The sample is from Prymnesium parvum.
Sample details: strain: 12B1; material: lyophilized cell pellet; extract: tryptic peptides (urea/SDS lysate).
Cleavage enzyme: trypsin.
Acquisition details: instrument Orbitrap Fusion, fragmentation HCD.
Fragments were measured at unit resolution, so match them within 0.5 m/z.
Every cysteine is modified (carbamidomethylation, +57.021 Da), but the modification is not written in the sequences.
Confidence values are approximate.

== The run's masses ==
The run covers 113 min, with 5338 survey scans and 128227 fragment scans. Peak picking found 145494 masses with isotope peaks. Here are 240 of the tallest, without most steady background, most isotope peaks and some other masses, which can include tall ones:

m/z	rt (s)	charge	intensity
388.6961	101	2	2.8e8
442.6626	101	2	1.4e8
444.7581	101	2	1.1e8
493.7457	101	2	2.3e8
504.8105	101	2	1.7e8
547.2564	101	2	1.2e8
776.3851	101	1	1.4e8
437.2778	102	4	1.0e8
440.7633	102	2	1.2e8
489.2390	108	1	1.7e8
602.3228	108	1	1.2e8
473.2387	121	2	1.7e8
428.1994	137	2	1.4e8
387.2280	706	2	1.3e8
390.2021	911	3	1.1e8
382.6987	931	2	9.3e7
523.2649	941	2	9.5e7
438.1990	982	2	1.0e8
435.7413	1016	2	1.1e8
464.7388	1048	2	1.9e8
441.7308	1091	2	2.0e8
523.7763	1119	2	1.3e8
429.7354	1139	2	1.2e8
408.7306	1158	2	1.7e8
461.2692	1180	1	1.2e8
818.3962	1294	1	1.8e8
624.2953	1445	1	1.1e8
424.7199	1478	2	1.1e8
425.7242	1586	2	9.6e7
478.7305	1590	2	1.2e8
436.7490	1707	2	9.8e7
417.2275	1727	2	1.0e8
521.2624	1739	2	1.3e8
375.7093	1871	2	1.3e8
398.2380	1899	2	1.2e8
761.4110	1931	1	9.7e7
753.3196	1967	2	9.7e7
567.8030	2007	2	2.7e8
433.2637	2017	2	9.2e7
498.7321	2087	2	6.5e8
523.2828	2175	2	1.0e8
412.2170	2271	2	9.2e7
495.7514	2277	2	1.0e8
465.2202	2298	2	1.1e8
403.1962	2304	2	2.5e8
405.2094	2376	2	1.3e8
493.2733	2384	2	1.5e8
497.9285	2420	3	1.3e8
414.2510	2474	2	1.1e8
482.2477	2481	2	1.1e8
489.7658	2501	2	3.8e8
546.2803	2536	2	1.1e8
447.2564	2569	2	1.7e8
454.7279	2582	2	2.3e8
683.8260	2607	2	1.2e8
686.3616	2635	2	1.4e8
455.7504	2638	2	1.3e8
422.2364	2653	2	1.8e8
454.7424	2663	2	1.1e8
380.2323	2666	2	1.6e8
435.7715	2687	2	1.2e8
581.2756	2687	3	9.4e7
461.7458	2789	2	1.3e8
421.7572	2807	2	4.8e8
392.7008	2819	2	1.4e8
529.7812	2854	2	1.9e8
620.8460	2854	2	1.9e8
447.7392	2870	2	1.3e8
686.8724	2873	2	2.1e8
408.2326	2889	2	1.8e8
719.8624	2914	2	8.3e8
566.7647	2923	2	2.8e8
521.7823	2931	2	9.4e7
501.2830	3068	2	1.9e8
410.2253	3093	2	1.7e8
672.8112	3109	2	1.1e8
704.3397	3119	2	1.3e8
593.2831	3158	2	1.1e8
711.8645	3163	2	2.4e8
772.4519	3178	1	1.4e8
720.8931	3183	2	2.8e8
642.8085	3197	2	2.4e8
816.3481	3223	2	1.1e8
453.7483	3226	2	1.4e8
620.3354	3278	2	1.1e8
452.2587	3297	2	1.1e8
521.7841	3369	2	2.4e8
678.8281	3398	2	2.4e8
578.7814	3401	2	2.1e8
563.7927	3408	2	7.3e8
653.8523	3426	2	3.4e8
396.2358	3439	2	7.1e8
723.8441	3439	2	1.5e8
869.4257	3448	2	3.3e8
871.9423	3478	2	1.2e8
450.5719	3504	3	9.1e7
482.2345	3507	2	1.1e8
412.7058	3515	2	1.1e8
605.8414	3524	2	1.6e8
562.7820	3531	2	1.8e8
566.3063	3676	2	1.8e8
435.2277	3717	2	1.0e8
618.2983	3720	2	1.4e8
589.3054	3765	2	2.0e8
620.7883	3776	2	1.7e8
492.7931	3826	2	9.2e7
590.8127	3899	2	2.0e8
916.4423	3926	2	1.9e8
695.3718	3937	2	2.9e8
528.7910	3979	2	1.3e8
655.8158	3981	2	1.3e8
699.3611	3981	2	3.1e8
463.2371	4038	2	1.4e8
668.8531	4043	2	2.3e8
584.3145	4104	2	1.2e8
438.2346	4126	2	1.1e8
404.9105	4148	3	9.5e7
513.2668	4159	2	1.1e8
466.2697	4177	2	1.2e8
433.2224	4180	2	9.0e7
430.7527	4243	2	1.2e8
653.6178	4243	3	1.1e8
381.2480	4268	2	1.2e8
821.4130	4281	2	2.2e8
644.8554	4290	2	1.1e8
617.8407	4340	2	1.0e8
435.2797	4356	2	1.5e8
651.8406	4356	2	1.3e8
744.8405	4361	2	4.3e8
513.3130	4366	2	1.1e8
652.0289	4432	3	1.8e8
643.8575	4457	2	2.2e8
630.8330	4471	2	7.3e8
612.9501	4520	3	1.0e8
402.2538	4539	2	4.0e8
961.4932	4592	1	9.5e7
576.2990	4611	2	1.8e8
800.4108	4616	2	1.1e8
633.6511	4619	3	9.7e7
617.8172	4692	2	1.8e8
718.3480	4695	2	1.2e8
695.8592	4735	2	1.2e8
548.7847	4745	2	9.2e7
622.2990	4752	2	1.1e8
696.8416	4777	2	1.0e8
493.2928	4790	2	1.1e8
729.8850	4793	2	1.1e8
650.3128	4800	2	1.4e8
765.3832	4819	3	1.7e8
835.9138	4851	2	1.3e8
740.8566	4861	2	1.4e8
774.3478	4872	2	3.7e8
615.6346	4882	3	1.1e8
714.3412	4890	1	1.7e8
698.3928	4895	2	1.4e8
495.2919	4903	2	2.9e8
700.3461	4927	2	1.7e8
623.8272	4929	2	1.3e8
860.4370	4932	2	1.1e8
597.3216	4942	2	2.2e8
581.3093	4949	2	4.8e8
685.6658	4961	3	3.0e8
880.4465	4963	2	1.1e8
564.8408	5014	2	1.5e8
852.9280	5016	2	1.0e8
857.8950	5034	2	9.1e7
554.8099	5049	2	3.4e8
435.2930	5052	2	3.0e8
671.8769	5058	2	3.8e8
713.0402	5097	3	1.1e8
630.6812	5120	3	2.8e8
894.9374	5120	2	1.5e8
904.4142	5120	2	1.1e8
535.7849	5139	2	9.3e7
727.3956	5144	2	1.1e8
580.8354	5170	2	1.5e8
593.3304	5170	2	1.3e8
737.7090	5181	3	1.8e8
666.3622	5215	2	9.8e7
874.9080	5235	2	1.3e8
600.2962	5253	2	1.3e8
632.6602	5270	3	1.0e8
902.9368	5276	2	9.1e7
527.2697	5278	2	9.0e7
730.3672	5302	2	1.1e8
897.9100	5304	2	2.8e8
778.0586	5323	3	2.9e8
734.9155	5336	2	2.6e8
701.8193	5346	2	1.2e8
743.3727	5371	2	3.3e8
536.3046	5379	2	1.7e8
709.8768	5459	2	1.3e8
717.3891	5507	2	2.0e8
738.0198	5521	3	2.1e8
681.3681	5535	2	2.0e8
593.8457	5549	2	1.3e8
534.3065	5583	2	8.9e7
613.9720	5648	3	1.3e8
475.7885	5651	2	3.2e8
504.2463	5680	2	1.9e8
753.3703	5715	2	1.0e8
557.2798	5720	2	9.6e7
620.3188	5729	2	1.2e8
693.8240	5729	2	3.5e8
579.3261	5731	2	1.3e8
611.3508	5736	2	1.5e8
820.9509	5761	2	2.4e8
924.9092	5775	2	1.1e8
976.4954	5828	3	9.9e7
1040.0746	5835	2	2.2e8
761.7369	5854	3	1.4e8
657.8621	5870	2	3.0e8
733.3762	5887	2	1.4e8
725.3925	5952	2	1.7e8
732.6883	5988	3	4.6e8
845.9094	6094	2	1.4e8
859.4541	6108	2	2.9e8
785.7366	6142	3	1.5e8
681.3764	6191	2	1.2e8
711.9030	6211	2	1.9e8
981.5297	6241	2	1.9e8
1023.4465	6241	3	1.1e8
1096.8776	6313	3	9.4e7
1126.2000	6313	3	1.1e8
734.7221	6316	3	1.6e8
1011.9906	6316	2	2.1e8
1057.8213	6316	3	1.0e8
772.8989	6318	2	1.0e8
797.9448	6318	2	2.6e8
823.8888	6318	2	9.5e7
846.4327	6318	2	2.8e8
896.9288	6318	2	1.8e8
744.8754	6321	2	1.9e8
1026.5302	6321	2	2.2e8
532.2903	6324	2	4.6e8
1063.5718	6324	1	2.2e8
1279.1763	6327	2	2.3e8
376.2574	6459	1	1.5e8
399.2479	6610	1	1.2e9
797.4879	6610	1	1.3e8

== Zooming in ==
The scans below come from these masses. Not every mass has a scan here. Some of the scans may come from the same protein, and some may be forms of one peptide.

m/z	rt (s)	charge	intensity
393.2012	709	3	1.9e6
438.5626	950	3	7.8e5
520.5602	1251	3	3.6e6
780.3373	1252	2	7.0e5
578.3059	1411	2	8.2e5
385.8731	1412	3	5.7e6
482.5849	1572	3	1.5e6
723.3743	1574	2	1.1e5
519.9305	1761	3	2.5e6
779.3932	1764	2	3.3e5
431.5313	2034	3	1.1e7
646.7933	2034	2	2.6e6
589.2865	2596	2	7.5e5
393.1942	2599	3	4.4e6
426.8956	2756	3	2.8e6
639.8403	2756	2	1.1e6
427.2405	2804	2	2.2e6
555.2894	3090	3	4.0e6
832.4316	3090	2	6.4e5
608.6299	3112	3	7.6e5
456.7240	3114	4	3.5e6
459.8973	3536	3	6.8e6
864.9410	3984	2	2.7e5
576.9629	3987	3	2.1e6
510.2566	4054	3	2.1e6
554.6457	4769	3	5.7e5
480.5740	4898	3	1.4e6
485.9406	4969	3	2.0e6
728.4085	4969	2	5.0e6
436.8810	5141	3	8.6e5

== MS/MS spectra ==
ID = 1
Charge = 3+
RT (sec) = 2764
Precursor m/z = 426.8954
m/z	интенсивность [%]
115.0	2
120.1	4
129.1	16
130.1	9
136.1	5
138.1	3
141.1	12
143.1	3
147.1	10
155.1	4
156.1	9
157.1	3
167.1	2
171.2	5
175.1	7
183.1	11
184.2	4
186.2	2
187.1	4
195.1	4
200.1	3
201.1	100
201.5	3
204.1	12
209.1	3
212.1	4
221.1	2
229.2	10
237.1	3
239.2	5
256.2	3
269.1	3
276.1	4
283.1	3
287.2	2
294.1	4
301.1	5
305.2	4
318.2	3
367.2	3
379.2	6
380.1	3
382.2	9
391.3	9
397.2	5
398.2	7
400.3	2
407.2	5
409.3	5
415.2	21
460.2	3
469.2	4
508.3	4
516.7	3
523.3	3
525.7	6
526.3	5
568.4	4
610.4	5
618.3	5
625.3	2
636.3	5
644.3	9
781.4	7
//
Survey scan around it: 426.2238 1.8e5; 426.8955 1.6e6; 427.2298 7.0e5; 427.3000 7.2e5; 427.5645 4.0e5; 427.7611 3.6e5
Top hit: DLLGVHTQPNGK (confidence 0.99)
Matched peaks: 147.1 y1, 204.1 y2, 415.2 y4, 644.3 y6, 781.4 y7, 391.3 y7^2, 229.2 b2, 129.1 y1-18, 186.2 y2-18, 187.1 y2-17, 301.1 y3-17, 397.2 y4-18, 398.2 y4-17, 201.1 a2, 382.2 y7-18^2 or b4-17

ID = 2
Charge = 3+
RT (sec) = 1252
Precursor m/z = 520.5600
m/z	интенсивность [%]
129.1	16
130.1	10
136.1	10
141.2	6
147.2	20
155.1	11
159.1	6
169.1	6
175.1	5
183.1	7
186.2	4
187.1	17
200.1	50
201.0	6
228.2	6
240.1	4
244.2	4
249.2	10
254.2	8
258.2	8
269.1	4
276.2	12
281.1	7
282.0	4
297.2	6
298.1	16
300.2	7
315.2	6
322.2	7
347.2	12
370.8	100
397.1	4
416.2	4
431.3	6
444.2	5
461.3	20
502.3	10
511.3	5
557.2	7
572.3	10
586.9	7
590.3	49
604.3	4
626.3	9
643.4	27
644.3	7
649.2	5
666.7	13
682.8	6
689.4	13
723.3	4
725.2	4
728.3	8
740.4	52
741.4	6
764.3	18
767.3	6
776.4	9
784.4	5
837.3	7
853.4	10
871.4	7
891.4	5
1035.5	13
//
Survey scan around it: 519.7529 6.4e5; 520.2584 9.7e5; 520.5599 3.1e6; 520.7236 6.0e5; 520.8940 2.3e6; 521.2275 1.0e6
Top hit: NICHGSDSVENAEK (confidence 0.99)
Matched peaks: 147.2 y1, 276.2 y2, 347.2 y3, 461.3 y4, 590.3 y5, 689.4 y6, 776.4 y7, 891.4 y8, 1035.5 y10, 586.9 y11^2, 666.7 y12^2, 723.3 y13^2, 228.2 b2, 784.4 b7, 871.4 b8, 129.1 y1-18, 258.2 y2-18, 572.3 y5-18, 767.3 b7-17, 853.4 b8-18, 200.1 a2

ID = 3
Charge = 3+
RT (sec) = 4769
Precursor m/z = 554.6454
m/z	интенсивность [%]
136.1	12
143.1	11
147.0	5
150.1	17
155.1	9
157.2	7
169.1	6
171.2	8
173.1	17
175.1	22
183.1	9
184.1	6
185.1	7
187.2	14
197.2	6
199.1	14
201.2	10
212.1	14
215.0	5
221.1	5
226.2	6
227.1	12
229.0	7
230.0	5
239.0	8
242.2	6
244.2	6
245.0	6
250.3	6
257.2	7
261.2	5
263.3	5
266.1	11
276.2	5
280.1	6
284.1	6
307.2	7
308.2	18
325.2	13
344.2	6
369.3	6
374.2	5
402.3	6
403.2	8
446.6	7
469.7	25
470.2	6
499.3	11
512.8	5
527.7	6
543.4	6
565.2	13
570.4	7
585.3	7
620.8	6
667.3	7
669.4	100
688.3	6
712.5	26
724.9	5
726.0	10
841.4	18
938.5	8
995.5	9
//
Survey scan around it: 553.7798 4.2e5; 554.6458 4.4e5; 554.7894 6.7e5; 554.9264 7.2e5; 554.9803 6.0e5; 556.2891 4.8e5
Top hit: not identified

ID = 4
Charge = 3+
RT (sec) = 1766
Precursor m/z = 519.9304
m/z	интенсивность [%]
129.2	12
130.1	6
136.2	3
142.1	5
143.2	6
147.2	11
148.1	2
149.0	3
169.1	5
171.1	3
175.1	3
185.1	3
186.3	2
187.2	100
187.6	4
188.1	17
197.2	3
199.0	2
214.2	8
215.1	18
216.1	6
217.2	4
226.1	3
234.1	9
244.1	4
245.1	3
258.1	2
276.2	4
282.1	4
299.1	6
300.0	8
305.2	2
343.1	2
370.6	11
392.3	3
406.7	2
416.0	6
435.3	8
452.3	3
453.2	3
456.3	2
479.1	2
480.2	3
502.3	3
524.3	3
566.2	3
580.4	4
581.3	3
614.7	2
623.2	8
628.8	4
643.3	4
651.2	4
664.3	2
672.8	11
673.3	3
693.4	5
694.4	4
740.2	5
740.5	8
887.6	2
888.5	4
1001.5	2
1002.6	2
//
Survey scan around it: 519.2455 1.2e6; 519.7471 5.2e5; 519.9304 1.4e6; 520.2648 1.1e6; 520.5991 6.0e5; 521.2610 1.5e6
Top hit: TIVNENGHLTSSASK (confidence 0.99)
Matched peaks: 147.2 y1, 234.1 y2, 305.2 y3, 392.3 y4, 479.1 y5, 580.4 y6, 693.4 y7, 887.6 y9, 1001.5 y10, 215.1 b2, 129.2 y1-18, 187.2 a2

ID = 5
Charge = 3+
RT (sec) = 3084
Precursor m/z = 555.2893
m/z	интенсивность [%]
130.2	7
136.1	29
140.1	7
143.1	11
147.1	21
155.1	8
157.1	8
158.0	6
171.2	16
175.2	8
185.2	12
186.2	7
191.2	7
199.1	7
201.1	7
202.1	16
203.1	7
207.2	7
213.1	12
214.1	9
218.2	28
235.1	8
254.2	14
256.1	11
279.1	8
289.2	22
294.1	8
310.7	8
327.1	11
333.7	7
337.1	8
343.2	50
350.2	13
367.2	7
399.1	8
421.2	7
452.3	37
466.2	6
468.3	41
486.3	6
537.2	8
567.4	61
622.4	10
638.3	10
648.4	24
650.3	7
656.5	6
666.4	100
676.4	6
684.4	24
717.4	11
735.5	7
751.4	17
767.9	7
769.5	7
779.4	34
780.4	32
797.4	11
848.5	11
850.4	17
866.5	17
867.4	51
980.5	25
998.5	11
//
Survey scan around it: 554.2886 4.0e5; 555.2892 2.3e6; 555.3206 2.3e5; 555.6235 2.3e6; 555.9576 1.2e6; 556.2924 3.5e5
Top hit: ETVRPTISNVDYAAK (confidence 0.99)
Matched peaks: 147.1 y1, 218.2 y2, 289.2 y3, 452.3 y4, 567.4 y5, 666.4 y6, 867.4 y8, 980.5 y9, 717.4 y13^2, 767.9 y14^2, 486.3 b4, 684.4 b6, 797.4 b7, 998.5 b9, 201.1 y2-17, 648.4 y6-18, 850.4 y8-17, 213.1 b2-18, 468.3 b4-18, 779.4 b7-18, 866.5 b8-18, 136.1 imm. Y

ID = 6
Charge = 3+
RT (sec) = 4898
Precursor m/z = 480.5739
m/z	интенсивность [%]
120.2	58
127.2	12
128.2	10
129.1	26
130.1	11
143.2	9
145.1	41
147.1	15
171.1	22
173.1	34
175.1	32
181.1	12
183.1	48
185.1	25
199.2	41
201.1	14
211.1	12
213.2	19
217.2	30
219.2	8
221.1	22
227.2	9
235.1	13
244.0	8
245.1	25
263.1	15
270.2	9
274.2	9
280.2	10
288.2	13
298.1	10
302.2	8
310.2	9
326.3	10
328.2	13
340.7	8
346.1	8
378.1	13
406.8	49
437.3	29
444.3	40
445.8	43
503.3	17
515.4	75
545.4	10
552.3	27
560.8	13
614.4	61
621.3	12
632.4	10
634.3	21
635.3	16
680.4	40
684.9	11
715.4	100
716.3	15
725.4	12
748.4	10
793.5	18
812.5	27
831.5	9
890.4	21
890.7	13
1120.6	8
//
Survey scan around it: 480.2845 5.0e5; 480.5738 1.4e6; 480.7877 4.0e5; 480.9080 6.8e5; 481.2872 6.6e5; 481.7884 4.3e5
Top hit: ATFDDPLKDYVR (confidence 0.99)
Matched peaks: 175.1 y1, 274.2 y2, 437.3 y3, 219.2 y3^2, 552.3 y4, 680.4 y5, 340.7 y5^2, 793.5 y6, 445.8 y7^2, 503.3 y8^2, 1120.6 y9, 560.8 y9^2, 634.3 y10^2, 684.9 y11^2, 173.1 b2, 302.2 b3-18, 145.1 a2, 120.2 imm. F

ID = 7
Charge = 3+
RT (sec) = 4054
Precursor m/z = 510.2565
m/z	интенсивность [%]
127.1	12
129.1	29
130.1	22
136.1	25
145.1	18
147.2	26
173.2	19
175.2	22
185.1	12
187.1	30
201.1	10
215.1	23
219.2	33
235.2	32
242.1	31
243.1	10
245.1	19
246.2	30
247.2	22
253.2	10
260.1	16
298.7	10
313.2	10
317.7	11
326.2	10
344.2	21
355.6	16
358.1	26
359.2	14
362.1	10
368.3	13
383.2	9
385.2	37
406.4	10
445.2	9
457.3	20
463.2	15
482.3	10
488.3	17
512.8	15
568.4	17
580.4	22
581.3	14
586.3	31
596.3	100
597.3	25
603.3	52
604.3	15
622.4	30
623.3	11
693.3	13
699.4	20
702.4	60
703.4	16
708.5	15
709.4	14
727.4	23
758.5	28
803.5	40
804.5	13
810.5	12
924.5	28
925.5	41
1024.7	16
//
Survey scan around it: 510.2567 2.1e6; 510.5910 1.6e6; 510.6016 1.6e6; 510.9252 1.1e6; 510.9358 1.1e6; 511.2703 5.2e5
Top hit: GSDVFVTDKYIER (confidence 0.99)
Matched peaks: 175.2 y1, 580.4 y4, 708.5 y5, 924.5 y7, 463.2 y7^2, 512.8 y8^2, 586.3 y9^2, 693.3 y11^2, 145.1 b2, 260.1 b3, 127.1 b2-18, 242.1 b3-18, 488.3 b5-18, 136.1 imm. Y

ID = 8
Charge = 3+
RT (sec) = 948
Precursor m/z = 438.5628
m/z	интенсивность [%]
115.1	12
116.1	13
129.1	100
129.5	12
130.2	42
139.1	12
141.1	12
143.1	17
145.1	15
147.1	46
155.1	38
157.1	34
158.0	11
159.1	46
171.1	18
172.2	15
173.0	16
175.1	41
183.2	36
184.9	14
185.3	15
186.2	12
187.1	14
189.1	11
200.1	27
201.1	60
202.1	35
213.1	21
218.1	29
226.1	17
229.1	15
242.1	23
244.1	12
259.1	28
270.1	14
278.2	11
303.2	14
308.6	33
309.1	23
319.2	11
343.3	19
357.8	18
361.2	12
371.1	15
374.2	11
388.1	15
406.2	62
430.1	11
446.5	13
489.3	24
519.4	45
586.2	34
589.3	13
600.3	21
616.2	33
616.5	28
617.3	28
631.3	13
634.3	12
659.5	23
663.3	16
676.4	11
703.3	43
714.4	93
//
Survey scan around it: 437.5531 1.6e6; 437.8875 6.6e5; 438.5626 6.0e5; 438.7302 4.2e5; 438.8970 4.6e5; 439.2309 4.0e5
Top hit: VENSGIPQGERK (confidence 0.99)
Matched peaks: 147.1 y1, 303.2 y2, 489.3 y4, 714.4 y6, 357.8 y6^2, 229.1 b2, 343.3 b3, 430.1 b4, 600.3 b6, 129.1 y1-18, 201.1 a2

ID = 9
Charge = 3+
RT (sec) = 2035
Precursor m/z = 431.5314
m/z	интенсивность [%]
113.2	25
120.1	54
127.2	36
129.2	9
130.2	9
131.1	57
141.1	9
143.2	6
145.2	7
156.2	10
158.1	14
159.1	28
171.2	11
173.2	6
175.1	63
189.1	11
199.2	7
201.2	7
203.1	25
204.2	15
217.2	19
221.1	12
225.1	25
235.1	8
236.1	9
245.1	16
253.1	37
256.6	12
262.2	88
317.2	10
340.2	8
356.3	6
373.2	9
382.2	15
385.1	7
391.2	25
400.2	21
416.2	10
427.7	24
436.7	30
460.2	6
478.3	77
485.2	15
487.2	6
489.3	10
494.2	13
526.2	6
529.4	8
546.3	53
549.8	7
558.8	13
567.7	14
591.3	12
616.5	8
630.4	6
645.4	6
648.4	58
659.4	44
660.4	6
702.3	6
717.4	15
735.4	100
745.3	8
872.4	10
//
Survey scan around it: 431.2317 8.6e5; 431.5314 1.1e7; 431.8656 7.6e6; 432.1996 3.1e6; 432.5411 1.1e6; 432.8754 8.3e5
Top hit: GTFDHSGLSESR (confidence 0.99)
Matched peaks: 175.1 y1, 262.2 y2, 391.2 y3, 478.3 y4, 591.3 y5, 648.4 y6, 735.4 y7, 872.4 y8, 436.7 y8^2, 494.2 y9^2, 567.7 y10^2, 159.1 b2, 645.4 b6, 702.3 b7, 158.1 y1-17, 245.1 y2-17, 460.2 y4-18, 630.4 y6-18, 141.1 b2-18, 131.1 a2, 120.1 imm. F

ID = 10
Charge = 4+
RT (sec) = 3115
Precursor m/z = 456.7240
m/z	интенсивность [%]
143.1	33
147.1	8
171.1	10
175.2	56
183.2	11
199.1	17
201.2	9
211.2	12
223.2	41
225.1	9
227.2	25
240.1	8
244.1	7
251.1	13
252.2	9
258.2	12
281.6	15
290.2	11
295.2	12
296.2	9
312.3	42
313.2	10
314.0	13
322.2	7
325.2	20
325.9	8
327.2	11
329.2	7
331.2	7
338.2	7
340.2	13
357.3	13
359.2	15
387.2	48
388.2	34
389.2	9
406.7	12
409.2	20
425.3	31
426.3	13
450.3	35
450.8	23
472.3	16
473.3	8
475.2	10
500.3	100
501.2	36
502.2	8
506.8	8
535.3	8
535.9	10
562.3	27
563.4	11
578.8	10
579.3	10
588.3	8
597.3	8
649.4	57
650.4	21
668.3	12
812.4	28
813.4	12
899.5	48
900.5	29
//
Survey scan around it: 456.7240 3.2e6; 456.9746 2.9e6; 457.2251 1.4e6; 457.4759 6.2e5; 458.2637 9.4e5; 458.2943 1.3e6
Top hit: IPECPASGISYSHIHR (confidence 0.99)
Matched peaks: 175.2 y1, 312.3 y2, 425.3 y3, 562.3 y4, 649.4 y5, 325.2 y5^2, 899.5 y7, 450.3 y7^2, 535.3 y9^2, 578.8 y10^2, 211.2 b2, 340.2 b3, 500.3 b4, 597.3 b5, 668.3 b6, 588.3 b11^2, 295.2 y2-17, 322.2 b3-18, 183.2 a2, 472.3 a4, 406.7 b8^2 or y6^2, 812.4 y6 or b8, 501.2 b4 iso1, 563.4 y4 iso1, 900.5 y7 iso1

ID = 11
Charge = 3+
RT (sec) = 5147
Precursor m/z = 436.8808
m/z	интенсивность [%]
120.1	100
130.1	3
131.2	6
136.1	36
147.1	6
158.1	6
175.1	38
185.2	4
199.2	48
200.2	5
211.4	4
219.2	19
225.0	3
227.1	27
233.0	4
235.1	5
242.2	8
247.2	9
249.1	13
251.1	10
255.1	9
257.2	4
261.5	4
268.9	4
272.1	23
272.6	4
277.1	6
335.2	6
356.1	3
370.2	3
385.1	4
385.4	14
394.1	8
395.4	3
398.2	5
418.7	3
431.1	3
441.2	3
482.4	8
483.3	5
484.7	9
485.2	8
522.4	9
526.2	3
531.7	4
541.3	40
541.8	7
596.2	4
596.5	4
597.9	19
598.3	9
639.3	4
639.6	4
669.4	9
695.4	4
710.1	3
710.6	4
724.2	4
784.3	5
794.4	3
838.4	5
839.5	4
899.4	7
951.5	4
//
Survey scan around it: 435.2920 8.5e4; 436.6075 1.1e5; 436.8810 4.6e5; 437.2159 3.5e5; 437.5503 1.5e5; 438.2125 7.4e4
Top hit: FVYDDFHLPR (confidence 0.99)
Matched peaks: 175.1 y1, 272.1 y2, 522.4 y4, 669.4 y5, 335.2 y5^2, 784.3 y6, 899.4 y7, 531.7 y8^2, 247.2 b2, 394.1 b6^2, 158.1 y1-17, 255.1 y2-17, 219.2 a2, 385.4 b6-18^2 or y3, 120.1 imm. F, 136.1 imm. Y

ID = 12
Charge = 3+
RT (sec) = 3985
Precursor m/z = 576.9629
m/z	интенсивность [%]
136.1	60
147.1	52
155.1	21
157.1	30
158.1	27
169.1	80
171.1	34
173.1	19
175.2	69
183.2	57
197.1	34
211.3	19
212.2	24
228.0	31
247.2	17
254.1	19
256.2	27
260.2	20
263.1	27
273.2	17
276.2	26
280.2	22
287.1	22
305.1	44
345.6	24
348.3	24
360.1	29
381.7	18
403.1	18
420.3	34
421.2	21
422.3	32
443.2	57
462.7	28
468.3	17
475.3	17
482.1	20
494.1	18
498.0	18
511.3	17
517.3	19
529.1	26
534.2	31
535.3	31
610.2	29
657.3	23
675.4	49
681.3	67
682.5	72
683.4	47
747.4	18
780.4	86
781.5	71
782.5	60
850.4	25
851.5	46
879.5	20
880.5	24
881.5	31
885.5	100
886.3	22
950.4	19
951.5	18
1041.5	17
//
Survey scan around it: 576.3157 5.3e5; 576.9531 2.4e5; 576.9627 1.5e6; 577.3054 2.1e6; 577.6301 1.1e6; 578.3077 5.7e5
Top hit: LNSHQQAAVVFNCLK (confidence 0.99)
Matched peaks: 147.1 y1, 260.2 y2, 420.3 y3, 534.2 y4, 681.3 y5, 780.4 y6, 879.5 y7, 950.4 y8, 511.3 y9^2, 228.0 b2, 850.4 b8, 475.3 b9^2, 287.1 a3

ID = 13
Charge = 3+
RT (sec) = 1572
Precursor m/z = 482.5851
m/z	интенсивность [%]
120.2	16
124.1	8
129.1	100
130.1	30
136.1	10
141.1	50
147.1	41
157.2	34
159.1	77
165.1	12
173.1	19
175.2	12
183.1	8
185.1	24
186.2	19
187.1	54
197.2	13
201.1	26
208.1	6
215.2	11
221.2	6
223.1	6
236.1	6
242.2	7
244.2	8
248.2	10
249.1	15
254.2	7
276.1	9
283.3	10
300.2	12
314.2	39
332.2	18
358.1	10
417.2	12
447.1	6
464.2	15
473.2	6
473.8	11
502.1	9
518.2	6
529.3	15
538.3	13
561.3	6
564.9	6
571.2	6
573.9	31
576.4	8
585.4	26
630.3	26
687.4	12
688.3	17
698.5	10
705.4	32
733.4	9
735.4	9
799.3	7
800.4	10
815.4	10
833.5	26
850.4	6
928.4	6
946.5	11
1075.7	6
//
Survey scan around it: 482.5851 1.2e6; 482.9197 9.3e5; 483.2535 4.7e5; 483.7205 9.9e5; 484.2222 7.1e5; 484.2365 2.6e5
Top hit: GELAEIKEEDGKK (confidence 0.99)
Matched peaks: 147.1 y1, 332.2 y3, 576.4 y5, 705.4 y6, 833.5 y7, 417.2 y7^2, 946.5 y8, 473.8 y8^2, 1075.7 y9, 538.3 y9^2, 573.9 y10^2, 630.3 y11^2, 187.1 b2, 300.2 b3, 129.1 y1-18, 314.2 y3-18, 688.3 y6-17, 928.4 y8-18, 529.3 y9-18^2, 564.9 y10-18^2, 159.1 a2

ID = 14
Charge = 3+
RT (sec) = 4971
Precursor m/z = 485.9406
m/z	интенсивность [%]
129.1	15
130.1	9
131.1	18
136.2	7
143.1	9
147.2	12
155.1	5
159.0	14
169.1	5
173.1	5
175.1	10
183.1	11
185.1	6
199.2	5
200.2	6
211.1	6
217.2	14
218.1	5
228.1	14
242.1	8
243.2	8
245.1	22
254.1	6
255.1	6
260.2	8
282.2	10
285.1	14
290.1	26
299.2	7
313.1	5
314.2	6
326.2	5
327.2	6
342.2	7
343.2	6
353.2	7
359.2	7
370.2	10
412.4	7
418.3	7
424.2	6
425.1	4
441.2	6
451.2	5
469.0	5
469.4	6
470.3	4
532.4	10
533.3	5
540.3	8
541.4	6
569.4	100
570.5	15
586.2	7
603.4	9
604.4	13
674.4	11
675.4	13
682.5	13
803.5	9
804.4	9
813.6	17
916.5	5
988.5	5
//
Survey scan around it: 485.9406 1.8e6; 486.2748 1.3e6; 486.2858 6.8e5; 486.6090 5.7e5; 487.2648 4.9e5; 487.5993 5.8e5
Top hit: AAVQVALEAANGTLK (confidence 0.99)
Matched peaks: 147.2 y1, 260.2 y2, 532.4 y5, 603.4 y6, 674.4 y7, 803.5 y8, 916.5 y9, 143.1 b2, 242.1 b3, 370.2 b4, 469.4 b5, 540.3 b6, 129.1 y1-18, 353.2 b4-17, 533.3 y5 iso1

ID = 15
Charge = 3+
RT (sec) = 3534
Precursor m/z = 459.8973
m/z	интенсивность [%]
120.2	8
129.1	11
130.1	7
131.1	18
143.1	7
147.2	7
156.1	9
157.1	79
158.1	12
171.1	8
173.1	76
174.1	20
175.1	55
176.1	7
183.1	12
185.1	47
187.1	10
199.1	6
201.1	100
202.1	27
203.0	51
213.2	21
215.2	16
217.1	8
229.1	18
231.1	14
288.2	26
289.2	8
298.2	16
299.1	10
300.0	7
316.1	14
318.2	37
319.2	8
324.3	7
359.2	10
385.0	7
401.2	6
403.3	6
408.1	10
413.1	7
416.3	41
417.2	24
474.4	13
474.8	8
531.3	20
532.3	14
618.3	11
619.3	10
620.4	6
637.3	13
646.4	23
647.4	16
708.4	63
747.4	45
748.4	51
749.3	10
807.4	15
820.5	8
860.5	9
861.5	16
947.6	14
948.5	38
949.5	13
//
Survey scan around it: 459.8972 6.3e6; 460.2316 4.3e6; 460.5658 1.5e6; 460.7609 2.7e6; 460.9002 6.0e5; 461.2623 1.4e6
Top hit: SDDISLTDDLRK (confidence 0.99)
Matched peaks: 147.2 y1, 416.3 y3, 531.3 y4, 646.4 y5, 747.4 y6, 860.5 y7, 947.6 y8, 474.4 y8^2, 203.0 b2, 318.2 b3, 316.1 b6^2, 129.1 y1-18, 185.1 b2-18, 413.1 b4-18, 175.1 a2, 403.3 a4

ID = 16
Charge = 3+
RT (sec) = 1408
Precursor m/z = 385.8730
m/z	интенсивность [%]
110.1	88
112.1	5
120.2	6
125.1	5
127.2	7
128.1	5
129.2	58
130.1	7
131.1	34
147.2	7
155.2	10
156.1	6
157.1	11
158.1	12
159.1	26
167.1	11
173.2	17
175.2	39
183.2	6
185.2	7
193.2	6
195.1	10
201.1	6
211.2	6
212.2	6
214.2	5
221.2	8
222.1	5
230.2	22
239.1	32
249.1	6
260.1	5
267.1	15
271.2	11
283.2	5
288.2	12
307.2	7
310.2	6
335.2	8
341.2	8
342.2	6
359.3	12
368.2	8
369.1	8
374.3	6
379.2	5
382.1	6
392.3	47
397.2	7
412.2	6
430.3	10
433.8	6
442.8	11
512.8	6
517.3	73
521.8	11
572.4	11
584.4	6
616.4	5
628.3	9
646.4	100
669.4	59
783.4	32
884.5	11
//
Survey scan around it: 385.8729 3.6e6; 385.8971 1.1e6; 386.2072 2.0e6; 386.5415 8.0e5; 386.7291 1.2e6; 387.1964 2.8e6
Top hit: LSATHESAALR (confidence 0.99)
Matched peaks: 175.2 y1, 288.2 y2, 359.3 y3, 430.3 y4, 517.3 y5, 646.4 y6, 783.4 y7, 392.3 y7^2, 884.5 y8, 442.8 y8^2, 521.8 y10^2, 201.1 b2, 157.1 y1-18, 158.1 y1-17, 271.2 y2-17, 341.2 y3-18, 628.3 y6-18, 433.8 y8-18^2, 183.2 b2-18, 173.2 a2, 110.1 imm. H

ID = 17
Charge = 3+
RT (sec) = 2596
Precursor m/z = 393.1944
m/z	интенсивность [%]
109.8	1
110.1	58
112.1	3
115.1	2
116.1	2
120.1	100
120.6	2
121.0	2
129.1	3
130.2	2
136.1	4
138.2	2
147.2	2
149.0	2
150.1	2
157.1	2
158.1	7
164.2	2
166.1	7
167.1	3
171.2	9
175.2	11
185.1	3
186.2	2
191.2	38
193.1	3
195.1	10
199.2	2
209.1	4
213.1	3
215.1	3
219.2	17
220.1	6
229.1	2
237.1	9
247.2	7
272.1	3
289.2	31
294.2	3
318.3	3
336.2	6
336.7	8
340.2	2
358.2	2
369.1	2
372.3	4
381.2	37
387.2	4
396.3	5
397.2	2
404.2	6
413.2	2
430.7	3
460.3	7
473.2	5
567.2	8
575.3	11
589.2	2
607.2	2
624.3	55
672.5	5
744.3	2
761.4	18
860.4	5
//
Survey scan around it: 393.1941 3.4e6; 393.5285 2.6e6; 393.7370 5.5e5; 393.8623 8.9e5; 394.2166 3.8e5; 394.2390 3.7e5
Top hit: AFVVHGYDGGR (confidence 0.99)
Matched peaks: 175.2 y1, 289.2 y3, 404.2 y4, 567.2 y5, 624.3 y6, 761.4 y7, 381.2 y7^2, 860.4 y8, 430.7 y8^2, 219.2 b2, 318.3 b3, 158.1 y1-17, 215.1 y2-17, 272.1 y3-17, 744.3 y7-17, 191.2 a2, 110.1 imm. H, 120.1 imm. F, 136.1 imm. Y

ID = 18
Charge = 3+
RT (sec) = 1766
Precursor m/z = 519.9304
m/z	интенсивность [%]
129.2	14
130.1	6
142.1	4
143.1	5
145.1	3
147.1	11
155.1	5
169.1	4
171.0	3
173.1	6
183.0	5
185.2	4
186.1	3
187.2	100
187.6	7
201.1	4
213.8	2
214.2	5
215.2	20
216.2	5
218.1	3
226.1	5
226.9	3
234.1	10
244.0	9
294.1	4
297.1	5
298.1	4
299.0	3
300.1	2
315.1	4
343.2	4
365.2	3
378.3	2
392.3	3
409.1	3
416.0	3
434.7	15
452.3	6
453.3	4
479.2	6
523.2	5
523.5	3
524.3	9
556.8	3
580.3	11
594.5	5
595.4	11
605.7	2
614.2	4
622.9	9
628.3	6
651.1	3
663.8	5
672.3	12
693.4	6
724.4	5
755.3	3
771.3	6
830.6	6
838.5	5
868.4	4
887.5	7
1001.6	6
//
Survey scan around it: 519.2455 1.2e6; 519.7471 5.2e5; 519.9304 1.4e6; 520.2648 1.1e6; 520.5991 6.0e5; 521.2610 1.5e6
Same precursor as scan 4 and at about the same time. The peaks in common include that scan's y1, y2, y4, y5, y6, y7, y9 and y10.
Top hit: TIVNENGHLTSSASK (confidence 0.99)
Matched peaks: 147.1 y1, 234.1 y2, 392.3 y4, 479.2 y5, 580.3 y6, 693.4 y7, 830.6 y8, 887.5 y9, 1001.6 y10, 622.9 y12^2, 672.3 y13^2, 215.2 b2, 129.2 y1-18, 187.2 a2

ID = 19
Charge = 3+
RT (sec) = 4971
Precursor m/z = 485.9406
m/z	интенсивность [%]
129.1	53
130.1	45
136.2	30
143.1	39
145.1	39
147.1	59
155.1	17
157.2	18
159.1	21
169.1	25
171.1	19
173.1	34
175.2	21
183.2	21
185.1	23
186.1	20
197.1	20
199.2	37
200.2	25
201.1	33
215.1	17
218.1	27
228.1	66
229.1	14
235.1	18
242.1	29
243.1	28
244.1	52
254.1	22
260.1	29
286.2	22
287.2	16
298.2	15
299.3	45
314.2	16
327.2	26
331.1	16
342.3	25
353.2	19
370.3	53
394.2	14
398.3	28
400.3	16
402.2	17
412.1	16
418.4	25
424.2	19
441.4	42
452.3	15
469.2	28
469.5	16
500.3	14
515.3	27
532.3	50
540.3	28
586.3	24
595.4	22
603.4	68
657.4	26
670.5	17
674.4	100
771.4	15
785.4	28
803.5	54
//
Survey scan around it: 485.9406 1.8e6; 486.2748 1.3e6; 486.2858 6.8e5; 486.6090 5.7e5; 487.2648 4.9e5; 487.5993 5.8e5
The same precursor as scan 14 and at about the same time. The peaks in common include scan 14's b5, b6, y1, y2, y5, y6, y7 and y8.
Top hit: AAVQVALEAANGTLK (confidence 0.99)
Matched peaks: 147.1 y1, 260.1 y2, 532.3 y5, 603.4 y6, 674.4 y7, 803.5 y8, 402.2 y8^2, 143.1 b2, 242.1 b3, 370.3 b4, 469.2 b5, 540.3 b6, 327.2 b7^2, 129.1 y1-18, 400.3 y4-18, 515.3 y5-17, 586.3 y6-17, 353.2 b4-17, 452.3 b5-17, 342.3 a4, 418.4 y4 or b9-18^2, 657.4 y13^2 or y7-17

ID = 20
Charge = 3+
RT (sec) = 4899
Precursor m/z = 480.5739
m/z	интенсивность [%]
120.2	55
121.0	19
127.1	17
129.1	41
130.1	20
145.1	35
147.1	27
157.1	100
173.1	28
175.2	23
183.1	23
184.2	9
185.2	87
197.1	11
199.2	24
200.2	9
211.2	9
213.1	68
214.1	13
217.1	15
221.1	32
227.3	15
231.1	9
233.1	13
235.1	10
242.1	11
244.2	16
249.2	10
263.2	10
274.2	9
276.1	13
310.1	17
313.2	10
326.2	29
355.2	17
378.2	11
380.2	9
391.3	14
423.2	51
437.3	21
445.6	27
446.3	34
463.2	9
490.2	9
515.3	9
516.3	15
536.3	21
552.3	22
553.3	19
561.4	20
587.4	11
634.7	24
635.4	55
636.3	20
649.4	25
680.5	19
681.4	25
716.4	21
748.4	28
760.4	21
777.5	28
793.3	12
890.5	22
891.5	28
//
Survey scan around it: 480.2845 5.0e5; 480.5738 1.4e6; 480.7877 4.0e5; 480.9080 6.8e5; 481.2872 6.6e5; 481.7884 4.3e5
The same precursor as scan 6 and at about the same time. The peaks in common include scan 6's b2, y1, y2, y3, y4, y5, y6 and y10^2.
Top hit: ATFDDPLKDYVR (confidence 0.99)
Matched peaks: 175.2 y1, 274.2 y2, 437.3 y3, 552.3 y4, 680.5 y5, 793.3 y6, 890.5 y7, 634.7 y10^2, 423.2 y10^3, 173.1 b2, 760.4 b7, 157.1 y1-18, 145.1 a2, 120.2 imm. F

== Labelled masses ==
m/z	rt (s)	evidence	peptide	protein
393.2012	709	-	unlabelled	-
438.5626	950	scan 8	VENSGIPQGERK	EF-hand domain-containing protein 1 (A0AB34IVV9)
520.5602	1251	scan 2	NICHGSDSVENAEK	Nucleoside diphosphate kinase (A0AB34JIY9)
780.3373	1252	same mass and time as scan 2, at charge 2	NICHGSDSVENAEK	Nucleoside diphosphate kinase (A0AB34JIY9)
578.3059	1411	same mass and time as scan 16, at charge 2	LSATHESAALR	enoyl-CoA hydratase (A0AB34K5D5)
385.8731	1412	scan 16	LSATHESAALR	enoyl-CoA hydratase (A0AB34K5D5)
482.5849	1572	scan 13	GELAEIKEEDGKK	Glutathione reductase (A0AB34JC49)
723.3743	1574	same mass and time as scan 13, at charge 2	GELAEIKEEDGKK	Glutathione reductase (A0AB34JC49)
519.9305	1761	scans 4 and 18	TIVNENGHLTSSASK	Cilia- and flagella-associated protein 126 (A0AB34J673)
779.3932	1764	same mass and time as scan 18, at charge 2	TIVNENGHLTSSASK	Cilia- and flagella-associated protein 126 (A0AB34J673)
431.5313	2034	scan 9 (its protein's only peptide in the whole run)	GTFDHSGLSESR	Uncharacterized protein (A0AB34JVQ6) (rests on one peptide)
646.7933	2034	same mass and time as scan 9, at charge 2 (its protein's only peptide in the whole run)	GTFDHSGLSESR	Uncharacterized protein (A0AB34JVQ6) (rests on one peptide)
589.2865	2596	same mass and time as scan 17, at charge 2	AFVVHGYDGGR	Uncharacterized protein (A0AB34J172)
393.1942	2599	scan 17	AFVVHGYDGGR	Uncharacterized protein (A0AB34J172)
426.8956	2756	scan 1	DLLGVHTQPNGK	Ferredoxin--nitrite reductase, chloroplastic (A0AB34IXA9)
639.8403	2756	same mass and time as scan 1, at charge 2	DLLGVHTQPNGK	Ferredoxin--nitrite reductase, chloroplastic (A0AB34IXA9)
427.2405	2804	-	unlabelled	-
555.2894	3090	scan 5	ETVRPTISNVDYAAK	Uncharacterized protein (A0AB34K6T9)
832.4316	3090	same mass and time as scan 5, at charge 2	ETVRPTISNVDYAAK	Uncharacterized protein (A0AB34K6T9)
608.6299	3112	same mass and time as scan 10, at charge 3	IPECPASGISYSHIHR	VCBS repeat-containing protein (A0AB34JKC1)
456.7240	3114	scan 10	IPECPASGISYSHIHR	VCBS repeat-containing protein (A0AB34JKC1)
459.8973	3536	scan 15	SDDISLTDDLRK	PROP1-like PPR domain-containing protein (A0AB34I7K7)
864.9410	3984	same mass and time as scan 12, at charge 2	LNSHQQAAVVFNCLK	PROP1-like PPR domain-containing protein (A0AB34I7K7)
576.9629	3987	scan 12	LNSHQQAAVVFNCLK	PROP1-like PPR domain-containing protein (A0AB34I7K7)
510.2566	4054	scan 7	GSDVFVTDKYIER	PROP1-like PPR domain-containing protein (A0AB34I7K7)
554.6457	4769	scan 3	unlabelled	-
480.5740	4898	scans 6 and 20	ATFDDPLKDYVR	PX domain-containing protein (A0AB34IJD0)
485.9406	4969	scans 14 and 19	AAVQVALEAANGTLK	enoyl-CoA hydratase (A0AB34K5D5)
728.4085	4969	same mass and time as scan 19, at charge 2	AAVQVALEAANGTLK	enoyl-CoA hydratase (A0AB34K5D5)
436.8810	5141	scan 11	FVYDDFHLPR	VCBS repeat-containing protein (A0AB34JKC1)

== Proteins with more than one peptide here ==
- Scans 7, 12 and 15: 3 peptides of PROP1-like PPR domain-containing protein (AB1Y20_016988, A0AB34I7K7). These scans cover residues 337-348, 384-398 and 591-603 of its 612 residues.
- Scans 10 and 11: 2 peptides of VCBS repeat-containing protein (AB1Y20_021665, A0AB34JKC1). These scans cover residues 1197-1212 and 1281-1290 of its 1540 residues.
- Scans 14, 16 and 19: 2 peptides of enoyl-CoA hydratase (AB1Y20_000089, A0AB34K5D5). These scans cover residues 217-231 and 302-312 of its 745 residues.